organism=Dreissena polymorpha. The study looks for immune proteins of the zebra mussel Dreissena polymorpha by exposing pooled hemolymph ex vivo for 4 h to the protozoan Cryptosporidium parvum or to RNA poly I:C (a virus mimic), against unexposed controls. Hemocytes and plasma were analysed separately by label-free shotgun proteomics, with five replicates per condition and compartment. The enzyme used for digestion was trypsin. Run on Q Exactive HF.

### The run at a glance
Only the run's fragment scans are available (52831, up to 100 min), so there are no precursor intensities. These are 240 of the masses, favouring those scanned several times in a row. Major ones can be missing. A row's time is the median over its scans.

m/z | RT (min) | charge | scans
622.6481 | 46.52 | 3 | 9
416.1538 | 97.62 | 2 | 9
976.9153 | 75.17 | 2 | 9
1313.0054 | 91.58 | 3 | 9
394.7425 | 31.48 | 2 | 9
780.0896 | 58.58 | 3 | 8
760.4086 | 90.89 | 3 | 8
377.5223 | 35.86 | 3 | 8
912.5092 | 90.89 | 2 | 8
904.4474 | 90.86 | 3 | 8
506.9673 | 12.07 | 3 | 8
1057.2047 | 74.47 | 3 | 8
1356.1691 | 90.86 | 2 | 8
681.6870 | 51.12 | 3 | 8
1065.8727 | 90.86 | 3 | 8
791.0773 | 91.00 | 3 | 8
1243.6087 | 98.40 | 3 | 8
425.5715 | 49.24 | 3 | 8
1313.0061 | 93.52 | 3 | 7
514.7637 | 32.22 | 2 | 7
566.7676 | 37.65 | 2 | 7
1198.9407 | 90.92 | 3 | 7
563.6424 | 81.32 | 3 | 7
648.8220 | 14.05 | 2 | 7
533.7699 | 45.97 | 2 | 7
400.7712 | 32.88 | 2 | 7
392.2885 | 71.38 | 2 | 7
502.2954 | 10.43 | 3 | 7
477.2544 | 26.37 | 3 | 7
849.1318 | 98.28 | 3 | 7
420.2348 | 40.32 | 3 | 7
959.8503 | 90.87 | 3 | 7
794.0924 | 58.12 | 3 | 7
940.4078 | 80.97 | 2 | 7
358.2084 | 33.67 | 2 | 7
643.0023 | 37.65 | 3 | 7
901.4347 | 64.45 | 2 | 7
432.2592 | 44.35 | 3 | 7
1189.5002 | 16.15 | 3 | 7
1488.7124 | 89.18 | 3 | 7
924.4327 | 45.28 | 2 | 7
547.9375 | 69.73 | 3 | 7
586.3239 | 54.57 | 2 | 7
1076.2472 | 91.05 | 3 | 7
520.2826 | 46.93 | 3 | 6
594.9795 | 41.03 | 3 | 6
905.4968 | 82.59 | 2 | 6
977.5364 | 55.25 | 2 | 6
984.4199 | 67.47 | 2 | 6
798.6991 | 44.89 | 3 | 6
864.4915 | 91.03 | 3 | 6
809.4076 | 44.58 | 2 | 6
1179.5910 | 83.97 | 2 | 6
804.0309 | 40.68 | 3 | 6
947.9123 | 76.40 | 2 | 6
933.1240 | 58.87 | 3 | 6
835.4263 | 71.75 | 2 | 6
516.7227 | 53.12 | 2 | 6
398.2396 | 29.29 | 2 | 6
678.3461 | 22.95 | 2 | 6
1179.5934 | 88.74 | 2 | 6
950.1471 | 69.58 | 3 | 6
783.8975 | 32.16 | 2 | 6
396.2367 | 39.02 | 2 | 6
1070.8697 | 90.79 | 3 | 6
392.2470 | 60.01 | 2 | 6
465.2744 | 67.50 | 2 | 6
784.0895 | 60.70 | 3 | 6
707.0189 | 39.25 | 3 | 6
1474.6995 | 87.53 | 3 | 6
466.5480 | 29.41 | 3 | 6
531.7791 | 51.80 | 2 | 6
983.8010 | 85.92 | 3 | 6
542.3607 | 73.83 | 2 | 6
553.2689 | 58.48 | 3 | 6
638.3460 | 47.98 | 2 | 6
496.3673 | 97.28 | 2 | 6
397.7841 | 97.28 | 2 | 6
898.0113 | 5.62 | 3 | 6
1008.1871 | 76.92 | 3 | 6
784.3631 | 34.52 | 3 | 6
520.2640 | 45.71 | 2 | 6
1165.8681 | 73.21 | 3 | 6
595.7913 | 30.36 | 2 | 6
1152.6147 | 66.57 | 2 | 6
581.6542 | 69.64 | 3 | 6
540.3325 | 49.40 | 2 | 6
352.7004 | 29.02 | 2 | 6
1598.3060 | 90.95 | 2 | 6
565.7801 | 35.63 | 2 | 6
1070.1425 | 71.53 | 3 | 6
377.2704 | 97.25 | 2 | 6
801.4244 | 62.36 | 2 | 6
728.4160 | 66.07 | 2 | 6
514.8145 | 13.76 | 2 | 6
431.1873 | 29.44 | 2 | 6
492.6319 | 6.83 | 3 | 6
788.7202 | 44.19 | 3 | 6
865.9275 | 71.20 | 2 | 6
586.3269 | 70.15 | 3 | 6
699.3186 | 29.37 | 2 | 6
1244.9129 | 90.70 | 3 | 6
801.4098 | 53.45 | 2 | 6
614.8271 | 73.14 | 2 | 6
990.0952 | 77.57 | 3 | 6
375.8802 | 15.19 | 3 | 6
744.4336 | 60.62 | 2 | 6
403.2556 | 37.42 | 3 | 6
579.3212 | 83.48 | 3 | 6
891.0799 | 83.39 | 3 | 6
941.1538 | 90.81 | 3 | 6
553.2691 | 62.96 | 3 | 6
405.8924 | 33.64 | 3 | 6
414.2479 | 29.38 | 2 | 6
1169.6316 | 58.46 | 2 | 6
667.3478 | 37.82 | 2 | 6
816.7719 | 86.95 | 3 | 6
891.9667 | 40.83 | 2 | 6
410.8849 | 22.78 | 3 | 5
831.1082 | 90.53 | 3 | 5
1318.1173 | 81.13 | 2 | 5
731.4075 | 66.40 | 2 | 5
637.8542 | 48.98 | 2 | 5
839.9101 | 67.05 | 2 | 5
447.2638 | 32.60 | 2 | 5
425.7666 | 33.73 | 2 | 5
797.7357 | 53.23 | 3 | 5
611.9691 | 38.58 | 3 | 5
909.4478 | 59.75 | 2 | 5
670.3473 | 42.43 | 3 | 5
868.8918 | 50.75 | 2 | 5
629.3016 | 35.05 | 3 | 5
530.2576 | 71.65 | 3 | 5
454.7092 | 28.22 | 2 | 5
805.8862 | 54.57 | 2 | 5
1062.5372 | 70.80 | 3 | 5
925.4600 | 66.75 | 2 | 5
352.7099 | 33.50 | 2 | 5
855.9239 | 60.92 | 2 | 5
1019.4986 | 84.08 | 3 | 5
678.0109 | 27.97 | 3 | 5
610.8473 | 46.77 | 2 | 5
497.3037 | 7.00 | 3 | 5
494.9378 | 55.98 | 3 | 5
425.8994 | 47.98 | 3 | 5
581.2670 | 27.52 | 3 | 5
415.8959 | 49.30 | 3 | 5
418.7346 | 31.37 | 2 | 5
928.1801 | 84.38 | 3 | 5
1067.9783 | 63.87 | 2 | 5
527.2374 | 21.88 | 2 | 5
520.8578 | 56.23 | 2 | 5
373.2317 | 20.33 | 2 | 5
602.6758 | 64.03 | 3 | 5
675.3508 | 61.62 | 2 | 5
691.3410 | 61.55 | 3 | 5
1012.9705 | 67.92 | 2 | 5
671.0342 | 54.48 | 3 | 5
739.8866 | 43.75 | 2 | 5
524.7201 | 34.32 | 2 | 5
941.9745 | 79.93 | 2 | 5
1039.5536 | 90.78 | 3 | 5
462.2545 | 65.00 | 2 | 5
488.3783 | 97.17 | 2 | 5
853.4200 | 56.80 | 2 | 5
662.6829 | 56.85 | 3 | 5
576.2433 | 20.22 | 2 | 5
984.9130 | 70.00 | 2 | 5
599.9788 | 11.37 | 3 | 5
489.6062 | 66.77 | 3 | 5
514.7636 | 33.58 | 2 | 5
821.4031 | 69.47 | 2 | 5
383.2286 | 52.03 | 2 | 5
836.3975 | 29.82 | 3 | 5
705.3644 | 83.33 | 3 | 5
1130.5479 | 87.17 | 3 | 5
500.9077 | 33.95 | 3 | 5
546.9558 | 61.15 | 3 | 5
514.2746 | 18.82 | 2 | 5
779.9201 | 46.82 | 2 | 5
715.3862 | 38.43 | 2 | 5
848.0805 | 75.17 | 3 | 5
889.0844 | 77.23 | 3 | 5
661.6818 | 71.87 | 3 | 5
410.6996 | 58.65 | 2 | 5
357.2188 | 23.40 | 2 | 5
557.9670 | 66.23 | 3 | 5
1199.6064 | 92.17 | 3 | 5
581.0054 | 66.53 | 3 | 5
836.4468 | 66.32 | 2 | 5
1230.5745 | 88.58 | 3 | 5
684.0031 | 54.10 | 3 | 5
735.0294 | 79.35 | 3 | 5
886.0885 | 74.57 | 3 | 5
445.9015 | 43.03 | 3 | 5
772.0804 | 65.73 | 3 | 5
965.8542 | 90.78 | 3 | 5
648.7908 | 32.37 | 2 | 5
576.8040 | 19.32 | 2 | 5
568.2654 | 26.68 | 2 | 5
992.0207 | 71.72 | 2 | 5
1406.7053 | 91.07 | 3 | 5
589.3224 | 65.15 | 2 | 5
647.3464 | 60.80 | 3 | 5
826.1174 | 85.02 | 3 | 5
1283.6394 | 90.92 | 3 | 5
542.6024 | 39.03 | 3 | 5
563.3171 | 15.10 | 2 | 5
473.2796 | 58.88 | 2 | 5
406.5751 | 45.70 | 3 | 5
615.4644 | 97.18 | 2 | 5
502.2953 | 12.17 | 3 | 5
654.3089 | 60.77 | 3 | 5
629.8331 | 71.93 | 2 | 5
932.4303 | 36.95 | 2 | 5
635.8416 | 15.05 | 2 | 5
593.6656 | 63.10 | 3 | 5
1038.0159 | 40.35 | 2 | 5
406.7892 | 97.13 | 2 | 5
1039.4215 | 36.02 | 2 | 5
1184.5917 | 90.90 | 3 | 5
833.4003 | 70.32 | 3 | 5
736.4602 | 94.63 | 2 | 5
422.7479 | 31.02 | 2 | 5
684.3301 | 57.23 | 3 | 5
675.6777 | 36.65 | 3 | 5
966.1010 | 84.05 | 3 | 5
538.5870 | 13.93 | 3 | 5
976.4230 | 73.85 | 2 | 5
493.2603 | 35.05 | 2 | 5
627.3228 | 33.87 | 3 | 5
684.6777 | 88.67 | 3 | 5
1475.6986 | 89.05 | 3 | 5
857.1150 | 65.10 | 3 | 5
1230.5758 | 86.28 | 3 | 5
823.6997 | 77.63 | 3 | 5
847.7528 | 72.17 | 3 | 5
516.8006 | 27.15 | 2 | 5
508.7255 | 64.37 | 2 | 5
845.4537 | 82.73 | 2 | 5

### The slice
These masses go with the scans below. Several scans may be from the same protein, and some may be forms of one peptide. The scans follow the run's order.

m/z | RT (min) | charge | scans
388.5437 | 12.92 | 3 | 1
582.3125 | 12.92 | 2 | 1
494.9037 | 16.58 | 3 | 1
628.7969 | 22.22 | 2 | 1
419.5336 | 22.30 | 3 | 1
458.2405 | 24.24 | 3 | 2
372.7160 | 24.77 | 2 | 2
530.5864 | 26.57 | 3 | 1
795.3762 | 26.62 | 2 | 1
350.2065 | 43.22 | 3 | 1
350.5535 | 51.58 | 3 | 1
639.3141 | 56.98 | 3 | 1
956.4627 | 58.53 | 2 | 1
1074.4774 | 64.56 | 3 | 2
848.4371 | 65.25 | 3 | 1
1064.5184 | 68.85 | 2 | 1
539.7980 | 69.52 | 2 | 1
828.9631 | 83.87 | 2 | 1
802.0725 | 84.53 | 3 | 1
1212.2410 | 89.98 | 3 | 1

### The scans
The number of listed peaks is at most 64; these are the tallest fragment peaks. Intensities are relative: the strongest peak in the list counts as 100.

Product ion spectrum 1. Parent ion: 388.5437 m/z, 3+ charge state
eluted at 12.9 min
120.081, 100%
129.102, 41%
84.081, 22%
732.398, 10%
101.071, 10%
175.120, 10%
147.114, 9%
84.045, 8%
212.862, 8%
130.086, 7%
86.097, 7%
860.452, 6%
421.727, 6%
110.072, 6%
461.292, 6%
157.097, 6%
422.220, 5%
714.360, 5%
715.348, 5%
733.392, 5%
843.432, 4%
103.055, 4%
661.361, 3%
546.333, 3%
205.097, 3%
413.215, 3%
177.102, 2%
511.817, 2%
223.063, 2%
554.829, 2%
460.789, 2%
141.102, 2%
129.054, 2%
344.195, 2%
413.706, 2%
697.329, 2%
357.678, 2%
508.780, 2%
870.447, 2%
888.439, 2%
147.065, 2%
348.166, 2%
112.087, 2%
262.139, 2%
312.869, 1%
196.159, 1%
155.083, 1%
Ion assignments:
147.11  y(1) +K
262.14  y(2) +D
546.33  y(4) +RK
661.36  y(5) +D
732.40  y(6) +A
860.45  y(7) +Q
508.78  y(9)++ +GV
205.10  b(2) +FG
129.10  y(1)-H2O
130.09  y(1)-NH3
843.43  y(7)-NH3
421.73  y(7)-H2O++
422.22  y(7)-NH3++
177.10  a(2)
157.10  internal-GV
84.05  imm(Q-NH3)
84.08  imm(K-NH3)
101.07  imm(Q)
112.09  imm(R-NH3)
120.08  imm(F)
Leading candidate: FGVQADRKDK
Estimated probability: 0.99
Source protein: SH3 domain-containing protein (DPMN_053026, A0A9D4CMY5)

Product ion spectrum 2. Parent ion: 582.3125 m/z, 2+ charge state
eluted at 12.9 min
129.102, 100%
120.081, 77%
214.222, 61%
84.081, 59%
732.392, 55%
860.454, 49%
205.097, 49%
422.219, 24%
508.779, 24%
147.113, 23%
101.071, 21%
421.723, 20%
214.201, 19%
Same neutral mass as scan 1, in a different charge state and at about the same time. The peaks in common include scan 1's b(2), y(1), y(7) and y(9)++.
Ion assignments:
147.11  y(1) +K
860.45  y(7)
508.78  y(9)++ +GV
205.10  b(2) +FG
129.10  y(1)-H2O
421.72  y(7)-H2O++
422.22  y(7)-NH3++
84.08  imm(K-NH3)
101.07  imm(Q)
120.08  imm(F)
Leading candidate: FGVQADRKDK
Estimated probability: 0.99
Source protein: SH3 domain-containing protein (DPMN_053026, A0A9D4CMY5)

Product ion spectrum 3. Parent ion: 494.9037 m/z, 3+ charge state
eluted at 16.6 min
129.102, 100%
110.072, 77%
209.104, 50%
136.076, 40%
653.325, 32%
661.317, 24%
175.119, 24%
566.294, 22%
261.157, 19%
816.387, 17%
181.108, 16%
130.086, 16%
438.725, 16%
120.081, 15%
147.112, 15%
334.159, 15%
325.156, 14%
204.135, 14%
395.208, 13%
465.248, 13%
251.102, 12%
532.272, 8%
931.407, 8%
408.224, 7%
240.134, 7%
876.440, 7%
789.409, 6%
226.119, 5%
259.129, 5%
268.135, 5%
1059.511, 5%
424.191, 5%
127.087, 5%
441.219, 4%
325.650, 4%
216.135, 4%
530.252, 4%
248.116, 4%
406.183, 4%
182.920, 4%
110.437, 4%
Ion assignments:
147.11  y(1) +K
204.14  y(2) +G
261.16  y(3) +G
408.22  y(4) +F
465.25  y(5) +G
566.29  y(6) +T
653.33  y(7) +S
816.39  y(8) +Y
931.41  y(9) +D
1059.51  y(10) +K
530.25  y(10)++
209.10  b(2) +HA
424.19  b(4) +SQ
334.16  b(6)++ +KD
129.10  y(1)-H2O
130.09  y(1)-NH3
406.18  b(4)-H2O
325.16  b(6)-H2O++
325.65  b(6)-NH3++
181.11  a(2)
268.14  a(3)
251.10  internal-YS
110.07  imm(H)
120.08  imm(F)
136.08  imm(Y)
Leading candidate: HASQKDYSTGFGGK
Estimated probability: 0.99
Source protein: SH3 domain-containing protein (DPMN_053026, A0A9D4CMY5)

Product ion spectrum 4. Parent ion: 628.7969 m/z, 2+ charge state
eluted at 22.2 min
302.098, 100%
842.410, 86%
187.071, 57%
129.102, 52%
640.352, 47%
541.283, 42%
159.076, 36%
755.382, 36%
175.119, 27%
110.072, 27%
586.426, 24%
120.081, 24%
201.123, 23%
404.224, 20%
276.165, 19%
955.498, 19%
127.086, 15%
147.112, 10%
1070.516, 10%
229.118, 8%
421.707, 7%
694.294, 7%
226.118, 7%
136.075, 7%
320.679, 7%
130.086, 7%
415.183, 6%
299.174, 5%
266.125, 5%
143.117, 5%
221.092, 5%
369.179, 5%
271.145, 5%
Ion assignments:
175.12  y(1) +R
276.17  y(2) +T
404.22  y(3) +Q
541.28  y(4) +H
640.35  y(5) +V
320.68  y(5)++
755.38  y(6) +D
842.41  y(7) +S
421.71  y(7)++
955.50  y(8) +L
1070.52  y(9) +D
187.07  b(2) +DA
302.10  b(3) +D
415.18  b(4) +L
159.08  a(2)
201.12  internal-LS
229.12  internal-DL
266.13  internal-HQ
110.07  imm(H)
Leading candidate: DADLSDVHQTR
Estimated probability: 0.99
Source protein: GDP-L-fucose synthase (DPMN_046022, A0A9D4D7M2)

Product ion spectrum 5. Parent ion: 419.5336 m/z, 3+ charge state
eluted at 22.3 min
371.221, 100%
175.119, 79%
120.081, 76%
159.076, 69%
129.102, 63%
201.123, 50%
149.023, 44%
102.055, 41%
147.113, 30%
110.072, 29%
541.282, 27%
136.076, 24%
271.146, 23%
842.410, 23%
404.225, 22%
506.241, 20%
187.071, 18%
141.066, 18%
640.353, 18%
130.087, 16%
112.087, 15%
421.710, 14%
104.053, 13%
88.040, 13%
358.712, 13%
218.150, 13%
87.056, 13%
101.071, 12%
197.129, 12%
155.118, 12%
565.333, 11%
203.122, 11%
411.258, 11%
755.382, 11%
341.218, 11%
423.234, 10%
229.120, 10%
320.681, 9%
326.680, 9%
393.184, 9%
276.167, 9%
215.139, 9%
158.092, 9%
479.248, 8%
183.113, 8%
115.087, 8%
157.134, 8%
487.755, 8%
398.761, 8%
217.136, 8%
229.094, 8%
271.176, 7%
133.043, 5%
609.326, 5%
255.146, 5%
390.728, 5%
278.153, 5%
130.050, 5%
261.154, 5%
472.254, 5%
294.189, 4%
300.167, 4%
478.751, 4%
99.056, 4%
The same neutral mass as scan 4, in a different charge state and at about the same time. Shared peaks include scan 4's y(2), y(3), y(4), y(5), y(5)++, y(6), y(7) and y(7)++.
Ion assignments:
175.12  y(1) +R
276.17  y(2) +T
404.23  y(3) +Q
541.28  y(4) +H
271.15  y(4)++
640.35  y(5) +V
320.68  y(5)++
755.38  y(6) +D
842.41  y(7) +S
421.71  y(7)++
187.07  b(2) +DA
158.09  y(1)-NH3
88.04  a(1)
159.08  a(2)
101.07  imm(Q)
110.07  imm(H)
112.09  imm(R-NH3)
Leading candidate: DADLSDVHQTR
Estimated probability: 0.99
Source protein: GDP-L-fucose synthase (DPMN_046022, A0A9D4D7M2)

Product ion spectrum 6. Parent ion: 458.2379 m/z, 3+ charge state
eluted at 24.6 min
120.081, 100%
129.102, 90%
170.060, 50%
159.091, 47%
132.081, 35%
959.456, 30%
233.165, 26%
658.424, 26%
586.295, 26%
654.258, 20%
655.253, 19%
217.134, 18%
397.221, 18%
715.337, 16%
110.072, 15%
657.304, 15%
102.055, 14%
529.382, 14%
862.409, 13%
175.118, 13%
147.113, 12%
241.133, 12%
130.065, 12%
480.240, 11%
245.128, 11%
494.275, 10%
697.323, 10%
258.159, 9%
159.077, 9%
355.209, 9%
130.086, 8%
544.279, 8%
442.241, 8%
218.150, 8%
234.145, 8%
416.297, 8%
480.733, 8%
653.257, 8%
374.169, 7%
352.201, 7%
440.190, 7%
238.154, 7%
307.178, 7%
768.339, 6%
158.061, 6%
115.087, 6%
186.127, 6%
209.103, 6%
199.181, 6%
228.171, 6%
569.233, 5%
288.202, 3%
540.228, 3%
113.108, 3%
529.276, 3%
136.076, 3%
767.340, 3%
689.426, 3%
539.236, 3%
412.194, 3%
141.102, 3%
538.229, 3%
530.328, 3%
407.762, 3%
Ion assignments:
147.11  y(1) +K
218.15  y(2) +A
355.21  y(3) +H
442.24  y(4) +S
529.28  y(5) +S
586.30  y(6) +G
715.34  y(7) +E
862.41  y(8) +F
959.46  y(9) +P
544.28  y(10)++ +K
129.10  y(1)-H2O
130.09  y(1)-NH3
697.32  y(7)-H2O
397.22  b(3)-NH3
494.28  b(4)-NH3
258.16  a(2)
209.10  internal-HA
217.13  internal-PF-CO
228.17  internal-VK
245.13  internal-PF
374.17  internal-PFE
102.06  imm(E)
110.07  imm(H)
120.08  imm(F)
159.09  imm(W)
Leading candidate: WVKPFEGSSHAK
Estimated probability: 0.99
Source protein: Small ribosomal subunit protein uS12 (DPMN_117613, A0A9D4GJB3)

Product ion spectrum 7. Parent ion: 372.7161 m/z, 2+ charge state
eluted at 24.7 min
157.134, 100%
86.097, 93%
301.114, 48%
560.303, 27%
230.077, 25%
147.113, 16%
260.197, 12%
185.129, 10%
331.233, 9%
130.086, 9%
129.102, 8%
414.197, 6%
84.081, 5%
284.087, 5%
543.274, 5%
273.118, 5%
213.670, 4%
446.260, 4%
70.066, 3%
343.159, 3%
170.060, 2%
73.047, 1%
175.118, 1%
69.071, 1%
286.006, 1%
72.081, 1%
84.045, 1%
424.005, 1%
Ion assignments:
147.11  y(1) +K
260.20  y(2) +L
331.23  y(3) +A
446.26  y(4) +D
560.30  y(5) +N
185.13  b(2) +LA
414.20  b(4) +ND
129.10  y(1)-H2O
130.09  y(1)-NH3
543.27  y(5)-NH3
157.13  a(2)
230.08  internal-ND
301.11  internal-AND
84.08  imm(K-NH3)
86.10  imm(L/I)
Leading candidate: LANDALK
Estimated probability: 0.90
Source protein: Dynein heavy chain linker domain-containing protein (DPMN_059104, A0A9D4C2Y7)

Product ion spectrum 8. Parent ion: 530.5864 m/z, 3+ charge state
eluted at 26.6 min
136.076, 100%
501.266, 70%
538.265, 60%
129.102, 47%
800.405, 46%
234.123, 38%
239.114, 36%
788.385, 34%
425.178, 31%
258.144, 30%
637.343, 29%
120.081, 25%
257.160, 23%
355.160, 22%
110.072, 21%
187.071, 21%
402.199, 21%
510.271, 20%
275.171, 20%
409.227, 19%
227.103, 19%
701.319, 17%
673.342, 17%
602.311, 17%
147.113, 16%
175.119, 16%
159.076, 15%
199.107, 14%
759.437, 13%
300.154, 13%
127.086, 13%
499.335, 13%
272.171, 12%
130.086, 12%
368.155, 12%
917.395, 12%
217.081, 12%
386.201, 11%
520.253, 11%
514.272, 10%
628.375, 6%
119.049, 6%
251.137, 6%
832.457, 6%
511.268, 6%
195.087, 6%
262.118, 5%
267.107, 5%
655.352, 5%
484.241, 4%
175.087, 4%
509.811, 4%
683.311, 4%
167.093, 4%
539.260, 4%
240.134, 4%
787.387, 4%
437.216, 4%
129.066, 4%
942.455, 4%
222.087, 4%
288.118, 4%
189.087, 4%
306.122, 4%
Ion assignments:
147.11  y(1) +K
275.17  y(2) +Q
501.27  y(4) +PE
251.14  y(4)++
602.31  y(5) +T
673.34  y(6) +A
788.39  y(7) +D
239.11  b(2) +TH
368.16  b(3) +E
425.18  b(4) +G
538.27  b(5) +L
701.32  b(6) +Y
917.40  b(8) +TD
129.10  y(1)-H2O
130.09  y(1)-NH3
257.16  y(2)-H2O
258.14  y(2)-NH3
386.20  y(3)-H2O
484.24  y(4)-NH3
520.25  b(5)-H2O
683.31  b(6)-H2O
159.08  internal-EG-CO
187.07  internal-EG
189.09  internal-TD-CO
199.11  internal-TP
217.08  internal-TD
227.10  internal-PE
267.11  internal-HE
288.12  internal-TDA
300.15  internal-EGL
355.16  internal-PEQ
437.22  internal-HEGL
110.07  imm(H)
136.08  imm(Y)
Leading candidate: THEGLYTDATPEQK
Estimated probability: 0.99
Source protein: Complex I-49kD (DPMN_058193, A0A9D4C1B5)

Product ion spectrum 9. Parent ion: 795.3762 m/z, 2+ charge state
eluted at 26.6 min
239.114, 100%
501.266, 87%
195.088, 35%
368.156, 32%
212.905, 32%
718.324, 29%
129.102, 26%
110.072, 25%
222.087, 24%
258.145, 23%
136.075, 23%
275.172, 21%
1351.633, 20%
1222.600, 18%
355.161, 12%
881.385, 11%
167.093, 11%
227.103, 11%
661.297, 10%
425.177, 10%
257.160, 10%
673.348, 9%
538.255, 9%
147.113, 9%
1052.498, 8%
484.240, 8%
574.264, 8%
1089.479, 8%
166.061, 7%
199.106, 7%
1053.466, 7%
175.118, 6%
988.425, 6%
Same neutral mass as scan 8, in a different charge state and at about the same time. The peaks in common include that scan's b(2), b(3), b(4), b(5), y(1), y(2), y(4) and y(6).
Ion assignments:
147.11  y(1) +K
275.17  y(2) +Q
501.27  y(4) +PE
673.35  y(6) +AT
1052.50  y(9) +YTD
1222.60  y(11) +GL
1351.63  y(12) +E
239.11  b(2) +TH
368.16  b(3) +E
425.18  b(4) +G
538.26  b(5) +L
988.43  b(9)
1089.48  b(10) +T
129.10  y(1)-H2O
257.16  y(2)-H2O
258.15  y(2)-NH3
484.24  y(4)-NH3
199.11  internal-TP
227.10  internal-PE
355.16  internal-PEQ
110.07  imm(H)
136.08  imm(Y)
Leading candidate: THEGLYTDATPEQK
Estimated probability: 0.99
Source protein: Complex I-49kD (DPMN_058193, A0A9D4C1B5)

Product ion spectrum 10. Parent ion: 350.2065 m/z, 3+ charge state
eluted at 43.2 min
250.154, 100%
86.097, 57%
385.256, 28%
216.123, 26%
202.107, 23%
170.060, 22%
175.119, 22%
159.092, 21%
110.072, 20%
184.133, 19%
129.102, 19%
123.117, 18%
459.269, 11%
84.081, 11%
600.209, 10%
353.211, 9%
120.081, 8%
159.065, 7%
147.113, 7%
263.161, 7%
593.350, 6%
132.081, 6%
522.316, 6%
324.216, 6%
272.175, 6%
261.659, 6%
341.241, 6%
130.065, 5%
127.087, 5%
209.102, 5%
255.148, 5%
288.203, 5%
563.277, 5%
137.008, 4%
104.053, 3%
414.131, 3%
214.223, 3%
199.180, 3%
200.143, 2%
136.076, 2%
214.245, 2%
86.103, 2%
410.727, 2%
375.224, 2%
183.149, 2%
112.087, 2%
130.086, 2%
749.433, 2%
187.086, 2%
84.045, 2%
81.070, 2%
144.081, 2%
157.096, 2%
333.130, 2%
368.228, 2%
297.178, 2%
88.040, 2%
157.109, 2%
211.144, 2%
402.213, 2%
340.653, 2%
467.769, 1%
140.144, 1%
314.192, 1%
Ion assignments:
175.12  y(1) +R
288.20  y(2) +L
385.26  y(3) +P
522.32  y(4) +H
261.66  y(4)++
593.35  y(5) +A
297.18  y(5)++
749.43  y(7) +GV
375.22  y(7)++
157.11  y(1)-H2O
368.23  y(3)-NH3
272.18  a(2)
86.10  imm(L/I)
110.07  imm(H)
112.09  imm(R-NH3)
159.09  imm(W)
Leading candidate: WLGVAHPLR
Estimated probability: 0.99
Source protein: B30.2/SPRY domain-containing protein (DPMN_032399, A0A9D4RHX6)

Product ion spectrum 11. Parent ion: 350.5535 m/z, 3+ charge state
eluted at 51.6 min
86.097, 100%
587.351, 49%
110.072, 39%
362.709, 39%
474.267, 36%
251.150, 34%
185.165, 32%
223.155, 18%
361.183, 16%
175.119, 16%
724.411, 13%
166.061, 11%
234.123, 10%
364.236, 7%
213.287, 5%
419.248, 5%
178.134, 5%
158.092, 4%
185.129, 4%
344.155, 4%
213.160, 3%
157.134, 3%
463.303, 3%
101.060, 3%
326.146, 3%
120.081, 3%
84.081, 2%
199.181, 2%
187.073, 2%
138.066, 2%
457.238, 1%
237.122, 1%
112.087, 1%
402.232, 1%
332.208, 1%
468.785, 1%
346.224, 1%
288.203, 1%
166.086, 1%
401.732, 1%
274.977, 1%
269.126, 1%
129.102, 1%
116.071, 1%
Ion assignments:
175.12  y(1) +R
361.18  y(3) +GE
474.27  y(4) +I
587.35  y(5) +L
724.41  y(6) +H
362.71  y(6)++
419.25  y(7)++ +L
468.79  y(8)++ +V
213.16  b(2) +LV
463.30  b(4) +LH
158.09  y(1)-NH3
344.16  y(3)-NH3
457.24  y(4)-NH3
185.17  a(2)
187.07  internal-GE
223.16  internal-LH-CO
251.15  internal-LH
364.24  internal-LHL
86.10  imm(L/I)
110.07  imm(H)
112.09  imm(R-NH3)
Leading candidate: LVLHLIGER
Estimated probability: 0.99
Source protein: Complex I-49kD (DPMN_058193, A0A9D4C1B5)

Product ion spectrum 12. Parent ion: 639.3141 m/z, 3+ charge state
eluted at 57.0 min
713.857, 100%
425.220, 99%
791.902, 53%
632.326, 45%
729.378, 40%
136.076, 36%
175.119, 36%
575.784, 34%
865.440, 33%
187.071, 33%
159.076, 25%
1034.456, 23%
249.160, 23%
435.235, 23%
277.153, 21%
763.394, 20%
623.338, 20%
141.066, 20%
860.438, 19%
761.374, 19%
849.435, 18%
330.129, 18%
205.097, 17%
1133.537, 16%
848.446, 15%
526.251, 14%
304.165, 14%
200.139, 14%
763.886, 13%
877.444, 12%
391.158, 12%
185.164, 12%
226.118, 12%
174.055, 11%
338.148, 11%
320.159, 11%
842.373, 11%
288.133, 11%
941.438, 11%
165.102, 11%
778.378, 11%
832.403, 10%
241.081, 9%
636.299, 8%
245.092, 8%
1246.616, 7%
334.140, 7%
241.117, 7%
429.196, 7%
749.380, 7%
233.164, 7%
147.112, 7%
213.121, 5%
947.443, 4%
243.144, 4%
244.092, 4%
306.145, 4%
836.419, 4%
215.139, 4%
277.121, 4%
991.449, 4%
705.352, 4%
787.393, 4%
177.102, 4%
Ion assignments:
175.12  y(1) +R
435.24  y(3) +PY
849.44  y(7)
425.22  y(7)++
526.25  y(9)++ +SD
575.78  y(10)++ +V
632.33  y(11)++ +L
713.86  y(12)++ +Y
763.39  y(13)++ +V
791.90  y(14)++ +G
187.07  b(2) +GE
334.14  b(3) +F
391.16  b(4) +G
865.44  b(8)
832.40  y(7)-NH3
1034.46  y(9)-NH3
1133.54  y(10)-NH3
1246.62  y(11)-NH3
159.08  a(2)
306.15  a(3)
177.10  internal-FG-CO
205.10  internal-FG
249.16  internal-YL-CO
277.15  internal-YL
304.17  internal-FGV
320.16  internal-GVY
136.08  imm(Y)
Leading candidate: GEFGVYLVSDGSNRPYR
Estimated probability: 0.99
Source protein: Complex I-49kD (DPMN_058193, A0A9D4C1B5)

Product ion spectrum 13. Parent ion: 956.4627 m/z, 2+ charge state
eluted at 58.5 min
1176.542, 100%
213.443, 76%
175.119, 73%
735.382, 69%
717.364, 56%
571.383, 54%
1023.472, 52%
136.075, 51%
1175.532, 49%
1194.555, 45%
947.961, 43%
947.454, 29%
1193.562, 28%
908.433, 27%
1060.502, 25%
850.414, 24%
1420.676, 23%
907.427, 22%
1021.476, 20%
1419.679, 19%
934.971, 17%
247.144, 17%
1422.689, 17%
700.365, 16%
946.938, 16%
Ion assignments:
175.12  y(1) +R
735.38  y(6)
850.41  y(7) +D
1193.56  y(10) +EVD
717.36  b(6)
1060.50  b(9) +EVD
1175.53  b(10) +D
1419.68  b(12) +ML
1176.54  y(10)-NH3
946.94  parent-NH3++
1420.68  b(12) 13C
Leading candidate: FGQRIDEVDDMLTTNR selected as M+2
Estimated probability: 0.90
Source protein: Complex I-49kD (DPMN_058193, A0A9D4C1B5)

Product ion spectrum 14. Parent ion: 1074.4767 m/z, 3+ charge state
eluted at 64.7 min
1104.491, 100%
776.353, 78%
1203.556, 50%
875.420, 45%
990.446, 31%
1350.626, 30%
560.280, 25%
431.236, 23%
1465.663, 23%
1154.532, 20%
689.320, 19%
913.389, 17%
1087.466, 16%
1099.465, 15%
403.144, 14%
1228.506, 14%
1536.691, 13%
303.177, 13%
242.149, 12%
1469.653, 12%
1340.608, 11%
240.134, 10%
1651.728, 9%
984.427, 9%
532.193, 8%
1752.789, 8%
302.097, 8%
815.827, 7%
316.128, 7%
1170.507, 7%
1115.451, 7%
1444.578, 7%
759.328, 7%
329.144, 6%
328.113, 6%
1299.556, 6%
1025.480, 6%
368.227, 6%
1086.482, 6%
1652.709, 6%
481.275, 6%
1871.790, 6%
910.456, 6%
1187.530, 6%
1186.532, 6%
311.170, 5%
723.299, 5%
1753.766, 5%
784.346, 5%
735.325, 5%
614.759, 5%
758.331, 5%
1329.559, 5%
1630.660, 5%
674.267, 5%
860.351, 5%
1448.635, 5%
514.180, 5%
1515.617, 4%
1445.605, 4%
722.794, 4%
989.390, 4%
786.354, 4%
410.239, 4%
Ion assignments:
303.18  y(2) +QR
431.24  y(3) +Q
560.28  y(4) +E
689.32  y(5) +E
776.35  y(6) +S
875.42  y(7) +V
990.45  y(8) +D
1104.49  y(9) +N
1203.56  y(10) +V
1350.63  y(11) +F
1465.66  y(12) +D
1536.69  y(13) +A
1651.73  y(14) +D
242.15  b(3) +VAA
410.24  b(5) +PA
481.28  b(6) +A
910.46  b(10)
1025.48  b(11) +D
1154.53  b(12) +E
1340.61  b(13) +W
1469.65  b(14) +E
735.33  b(14)++
1871.79  b(18)
759.33  y(6)-NH3
1086.48  y(9)-H2O
1087.47  y(9)-NH3
1186.53  y(10)-NH3
1448.64  y(12)-NH3
240.13  internal-AAP
302.10  internal-GED
311.17  internal-AAPA
316.13  internal-EW
329.14  internal-VND
368.23  internal-PAAK
403.14  internal-TDAD
1187.53  y(10)-NH3 13C
Leading candidate: VAAPAAKGEDDEWETDADFVNDVSEEQQR
Estimated probability: 0.99
Source protein: SH3 domain-containing protein (DPMN_053026, A0A9D4CMY5)

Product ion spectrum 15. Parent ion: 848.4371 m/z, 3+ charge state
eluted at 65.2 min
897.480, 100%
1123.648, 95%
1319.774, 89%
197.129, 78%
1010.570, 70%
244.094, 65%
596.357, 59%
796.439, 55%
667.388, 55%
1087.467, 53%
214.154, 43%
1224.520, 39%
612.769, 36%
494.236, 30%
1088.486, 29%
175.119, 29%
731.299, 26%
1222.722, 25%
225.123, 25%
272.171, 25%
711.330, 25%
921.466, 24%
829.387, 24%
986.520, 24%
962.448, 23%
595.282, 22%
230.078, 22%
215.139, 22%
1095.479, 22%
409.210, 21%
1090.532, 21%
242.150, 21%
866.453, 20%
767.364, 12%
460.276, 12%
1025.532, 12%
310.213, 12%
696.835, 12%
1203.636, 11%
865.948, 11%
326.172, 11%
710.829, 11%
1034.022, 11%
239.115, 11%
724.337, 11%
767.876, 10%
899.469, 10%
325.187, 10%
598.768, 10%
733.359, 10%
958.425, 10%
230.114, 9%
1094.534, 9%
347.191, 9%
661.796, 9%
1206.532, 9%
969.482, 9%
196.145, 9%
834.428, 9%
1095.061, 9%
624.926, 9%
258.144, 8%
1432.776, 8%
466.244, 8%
Ion assignments:
175.12  y(1) +R
272.17  y(2) +P
596.36  y(5) +PLN
667.39  y(6) +A
796.44  y(7) +E
897.48  y(8) +T
1010.57  y(9) +L
1123.65  y(10) +L
1222.72  y(11) +V
1319.77  y(12) +P
1025.53  y(18)++
244.09  b(2) +DQ
494.24  b(4) +LH
595.28  b(5) +T
829.39  b(7) +FS
958.43  b(8) +E
1087.47  b(9) +E
1224.52  b(10) +H
612.77  b(10)++
710.83  b(12)++ +PV
767.36  b(13)++ +L
724.34  b(6)-H2O
1206.53  b(10)-H2O
466.24  a(4)
197.13  internal-PV
214.15  internal-QL-CO
215.14  internal-LT
239.12  internal-HT
242.15  internal-QL
310.21  internal-PVL
325.19  internal-PLN
Leading candidate: DQLHTFSEEHPVLLTEAPLNPR
Estimated probability: 0.99
Source protein: Uncharacterized protein (DPMN_165466, A0A9D4EWX0)

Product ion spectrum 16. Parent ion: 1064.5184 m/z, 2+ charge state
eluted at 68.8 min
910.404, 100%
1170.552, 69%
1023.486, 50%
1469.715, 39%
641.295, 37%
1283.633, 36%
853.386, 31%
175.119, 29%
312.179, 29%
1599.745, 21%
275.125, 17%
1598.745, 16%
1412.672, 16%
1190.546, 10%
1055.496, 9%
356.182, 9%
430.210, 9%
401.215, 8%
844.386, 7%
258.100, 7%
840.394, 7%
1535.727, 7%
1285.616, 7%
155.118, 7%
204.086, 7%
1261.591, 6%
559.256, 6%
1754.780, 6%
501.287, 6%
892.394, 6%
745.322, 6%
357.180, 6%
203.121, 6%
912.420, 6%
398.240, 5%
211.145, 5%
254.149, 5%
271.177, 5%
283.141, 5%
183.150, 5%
Ion assignments:
175.12  y(1) +R
312.18  y(2) +H
641.30  y(5) +AEE
853.39  y(7) +PD
910.40  y(8) +G
1023.49  y(9) +L
1170.55  y(10) +F
1283.63  y(11) +I
1412.67  y(12) +E
1469.72  y(13) +G
1598.75  y(14) +E
844.39  b(9)
892.39  y(8)-H2O
203.12  a(2)
1055.50  parent-NH3++
1599.75  y(14) 13C
Leading candidate: VMAGGLEGEIFLGPDAEEHR selected as M+1
Estimated probability: 0.99
Source protein: Uncharacterized protein (DPMN_165466, A0A9D4EWX0)

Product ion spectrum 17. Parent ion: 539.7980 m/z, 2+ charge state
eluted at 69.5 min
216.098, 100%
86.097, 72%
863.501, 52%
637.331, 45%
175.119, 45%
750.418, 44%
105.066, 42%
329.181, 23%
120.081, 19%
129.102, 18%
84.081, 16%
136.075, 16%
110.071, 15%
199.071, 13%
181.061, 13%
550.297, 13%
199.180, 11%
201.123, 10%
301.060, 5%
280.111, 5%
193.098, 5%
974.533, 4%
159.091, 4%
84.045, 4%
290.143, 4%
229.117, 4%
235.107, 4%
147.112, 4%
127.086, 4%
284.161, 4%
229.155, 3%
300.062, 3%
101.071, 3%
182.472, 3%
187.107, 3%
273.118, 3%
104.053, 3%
Ion assignments:
175.12  y(1) +R
290.14  y(2) +D
550.30  y(4) +FI
637.33  y(5) +S
750.42  y(6) +L
863.50  y(7) +L
216.10  b(2) +SQ
329.18  b(3) +L
273.12  y(2)-NH3
974.53  y(8)-NH3
199.07  b(2)-NH3
201.12  internal-LS
229.12  internal-ID
235.11  internal-SF
84.05  imm(Q-NH3)
86.10  imm(L/I)
101.07  imm(Q)
120.08  imm(F)
Leading candidate: SQLLSFIDR
Estimated probability: 0.99
Source protein: DNA replication licensing factor MCM7 (MCM7, A0A9D4FU75)

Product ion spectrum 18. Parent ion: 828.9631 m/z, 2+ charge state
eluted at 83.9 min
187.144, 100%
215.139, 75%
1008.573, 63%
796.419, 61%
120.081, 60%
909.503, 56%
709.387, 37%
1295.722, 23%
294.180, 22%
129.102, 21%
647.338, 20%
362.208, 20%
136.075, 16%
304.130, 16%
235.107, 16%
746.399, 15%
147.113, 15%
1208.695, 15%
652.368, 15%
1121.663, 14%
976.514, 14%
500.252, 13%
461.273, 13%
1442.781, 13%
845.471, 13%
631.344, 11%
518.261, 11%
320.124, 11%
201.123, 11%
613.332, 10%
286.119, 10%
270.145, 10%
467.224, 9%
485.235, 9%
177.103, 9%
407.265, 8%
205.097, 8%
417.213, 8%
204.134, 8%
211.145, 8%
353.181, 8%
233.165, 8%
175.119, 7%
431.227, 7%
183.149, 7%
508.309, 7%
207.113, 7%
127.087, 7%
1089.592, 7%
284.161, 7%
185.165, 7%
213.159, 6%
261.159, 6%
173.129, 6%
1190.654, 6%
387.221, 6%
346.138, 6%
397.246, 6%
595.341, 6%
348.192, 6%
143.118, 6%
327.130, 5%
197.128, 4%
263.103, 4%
Ion assignments:
147.11  y(1) +K
294.18  y(2) +F
407.27  y(3) +L
508.31  y(4) +T
595.34  y(5) +S
652.37  y(6) +G
709.39  y(7) +G
796.42  y(8) +S
909.50  y(9) +L
1008.57  y(10) +V
1121.66  y(11) +I
1208.70  y(12) +S
1295.72  y(13) +S
1442.78  y(14) +F
215.14  b(2) +TL
362.21  b(3) +F
129.10  y(1)-H2O
197.13  b(2)-H2O
431.23  b(4)-H2O
518.26  b(5)-H2O
631.34  b(6)-H2O
187.14  a(2)
173.13  internal-SI-CO
185.17  internal-IV-CO
201.12  internal-SI
207.11  internal-FS-CO
213.16  internal-IV
233.17  internal-LF-CO
235.11  internal-FS
261.16  internal-LF
348.19  internal-LFS
387.22  internal-SSIV
120.08  imm(F)
Leading candidate: TLFSSIVLSGGSTLFK
Estimated probability: 0.99
Source protein: Uncharacterized protein (DPMN_165466, A0A9D4EWX0)

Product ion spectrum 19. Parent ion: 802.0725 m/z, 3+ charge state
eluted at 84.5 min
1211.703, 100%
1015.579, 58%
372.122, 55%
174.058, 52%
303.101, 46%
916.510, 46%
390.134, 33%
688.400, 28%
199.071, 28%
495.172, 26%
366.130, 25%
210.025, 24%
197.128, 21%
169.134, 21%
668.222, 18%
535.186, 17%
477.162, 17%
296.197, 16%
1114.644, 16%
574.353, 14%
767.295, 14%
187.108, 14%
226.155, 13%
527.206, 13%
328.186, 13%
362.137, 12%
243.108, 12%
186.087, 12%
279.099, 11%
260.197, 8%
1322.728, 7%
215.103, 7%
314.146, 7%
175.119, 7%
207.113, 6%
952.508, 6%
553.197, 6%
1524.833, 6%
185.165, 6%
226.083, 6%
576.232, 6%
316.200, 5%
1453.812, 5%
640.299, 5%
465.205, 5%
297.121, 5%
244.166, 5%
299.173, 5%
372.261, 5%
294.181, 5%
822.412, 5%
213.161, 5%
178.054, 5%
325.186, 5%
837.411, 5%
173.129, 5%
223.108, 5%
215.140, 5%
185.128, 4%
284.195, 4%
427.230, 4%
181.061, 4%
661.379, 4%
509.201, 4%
Ion assignments:
260.20  y(2) +IK
574.35  y(6)
688.40  y(7) +N
916.51  y(9) +ID
1015.58  y(10) +V
1114.64  y(11) +V
1211.70  y(12) +P
1453.81  y(14) +NQ
1524.83  y(15) +A
174.06  b(1) +(+42.01)-M
303.10  b(2) +E
390.13  b(3) +S
553.20  b(4) +Y
668.22  b(5) +D
767.30  b(6) +V
1322.73  y(13)-NH3
661.38  y(13)-H2O++
372.12  b(3)-H2O
535.19  b(4)-H2O
362.14  a(3)
169.13  internal-PV-CO
185.13  internal-IA
185.17  internal-VI-CO
186.09  internal-AN
187.11  internal-DV-CO
197.13  internal-PV
213.16  internal-VI
215.10  internal-DV
243.11  internal-NQ
279.10  internal-YD
284.20  internal-VIA
296.20  internal-PVV
299.17  internal-IAN
314.15  internal-ANQ
325.19  internal-QPV
328.19  internal-DVI
366.13  internal-SYD
427.23  internal-IANQ
495.17  internal-ESYD
Leading candidate: (+42.01)-MESYDVIANQPVVIDNGSGIIK
Estimated probability: 0.99
Source protein: Uncharacterized protein (DPMN_165466, A0A9D4EWX0)

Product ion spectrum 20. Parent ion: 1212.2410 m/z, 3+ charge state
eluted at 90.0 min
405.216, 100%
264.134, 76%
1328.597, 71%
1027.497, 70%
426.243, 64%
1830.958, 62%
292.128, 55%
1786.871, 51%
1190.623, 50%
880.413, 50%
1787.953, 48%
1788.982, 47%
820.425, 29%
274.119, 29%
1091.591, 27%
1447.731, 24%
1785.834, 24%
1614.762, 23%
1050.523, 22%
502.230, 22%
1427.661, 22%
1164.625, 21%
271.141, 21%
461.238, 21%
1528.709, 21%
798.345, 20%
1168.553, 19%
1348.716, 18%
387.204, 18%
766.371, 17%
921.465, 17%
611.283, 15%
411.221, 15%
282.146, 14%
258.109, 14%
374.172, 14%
Ion assignments:
766.37  y(7)
880.41  y(8) +N
1027.50  y(9) +F
1328.60  y(11) +DW
1427.66  y(12) +V
1528.71  y(13) +T
1785.83  y(15) +QE
1614.76  y(27)++
292.13  b(2) +QY
405.22  b(3) +L
282.15  y(5)-H2O++
274.12  b(2)-H2O
387.20  b(3)-H2O
264.13  a(2)
258.11  internal-QE
374.17  internal-PEF
502.23  internal-PEFQ
Leading candidate: QYLPEFQFTPFHQAIQETVDWFNANYATAR selected as M+2
Estimated probability: 0.50
Other contenders: QYLPEFQFTPFHQ(+0.98)AIQETVDWFNANYATAR selected as M+1 - 0.15; QYLPEFQ(+0.98)FTPFHQAIQETVDWFNANYATAR selected as M+1 - 0.15; QYLPEFQFTPFHQAIQ(+0.98)ETVDWFNANYATAR selected as M+1 - 0.05
Source protein: GDP-L-fucose synthase (DPMN_046022, A0A9D4D7M2)

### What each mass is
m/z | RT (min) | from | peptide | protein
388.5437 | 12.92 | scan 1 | FGVQADRKDK | SH3 domain-containing protein (A0A9D4CMY5)
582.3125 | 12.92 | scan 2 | FGVQADRKDK | SH3 domain-containing protein (A0A9D4CMY5)
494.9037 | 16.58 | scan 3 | HASQKDYSTGFGGK | SH3 domain-containing protein (A0A9D4CMY5)
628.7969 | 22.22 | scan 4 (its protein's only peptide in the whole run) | DADLSDVHQTR | GDP-L-fucose synthase (A0A9D4D7M2) (rests on one peptide)
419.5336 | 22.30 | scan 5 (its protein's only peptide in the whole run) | DADLSDVHQTR | GDP-L-fucose synthase (A0A9D4D7M2) (rests on one peptide)
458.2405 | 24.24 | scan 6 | WVKPFEGSSHAK | Small ribosomal subunit protein uS12 (A0A9D4GJB3)
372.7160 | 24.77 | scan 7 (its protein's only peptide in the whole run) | LANDALK | Dynein heavy chain linker domain-containing protein (A0A9D4C2Y7) (rests on one peptide)
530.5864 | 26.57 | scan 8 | THEGLYTDATPEQK | Complex I-49kD (A0A9D4C1B5)
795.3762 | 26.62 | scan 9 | THEGLYTDATPEQK | Complex I-49kD (A0A9D4C1B5)
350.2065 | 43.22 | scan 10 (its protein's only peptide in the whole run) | WLGVAHPLR | B30.2/SPRY domain-containing protein (A0A9D4RHX6) (rests on one peptide)
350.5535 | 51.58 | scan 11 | LVLHLIGER | Complex I-49kD (A0A9D4C1B5)
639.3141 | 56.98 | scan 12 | GEFGVYLVSDGSNRPYR | Complex I-49kD (A0A9D4C1B5)
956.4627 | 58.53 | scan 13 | FGQRIDEVDDMLTTNR selected as M+2 | Complex I-49kD (A0A9D4C1B5)
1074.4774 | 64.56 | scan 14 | VAAPAAKGEDDEWETDADFVNDVSEEQQR | SH3 domain-containing protein (A0A9D4CMY5)
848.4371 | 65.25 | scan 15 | DQLHTFSEEHPVLLTEAPLNPR | Uncharacterized protein (A0A9D4EWX0)
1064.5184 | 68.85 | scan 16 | VMAGGLEGEIFLGPDAEEHR selected as M+1 | Uncharacterized protein (A0A9D4EWX0)
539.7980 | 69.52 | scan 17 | SQLLSFIDR | MCM7
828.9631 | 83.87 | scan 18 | TLFSSIVLSGGSTLFK | Uncharacterized protein (A0A9D4EWX0)
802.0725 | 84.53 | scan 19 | (+42.01)-MESYDVIANQPVVIDNGSGIIK | Uncharacterized protein (A0A9D4EWX0)
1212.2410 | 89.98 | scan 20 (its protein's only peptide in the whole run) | QYLPEFQFTPFHQAIQETVDWFNANYATAR selected as M+2 (uncertain) | GDP-L-fucose synthase (A0A9D4D7M2) (rests on one peptide)

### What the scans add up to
- Scans 1, 2, 3 and 14: 3 peptides of SH3 domain-containing protein (DPMN_053026, A0A9D4CMY5). These scans cover residues 10-38, 126-135 and 149-162 of its 563 residues.
- Scans 4, 5 and 20: 2 peptides of GDP-L-fucose synthase (DPMN_046022, A0A9D4D7M2). These scans cover residues 41-51 and 287-316 of its 317 residues.
- Scans 8, 9, 11, 12 and 13: 4 peptides of Complex I-49kD (DPMN_058193, A0A9D4C1B5). These scans cover residues 49-62, 101-109, 255-270 and 409-425 of its 467 residues.
- Scans 15, 16, 18 and 19: 4 peptides of Uncharacterized protein (DPMN_165466, A0A9D4EWX0). These scans cover residues 1-22, 47-66, 97-118 and 293-308 of its 376 residues.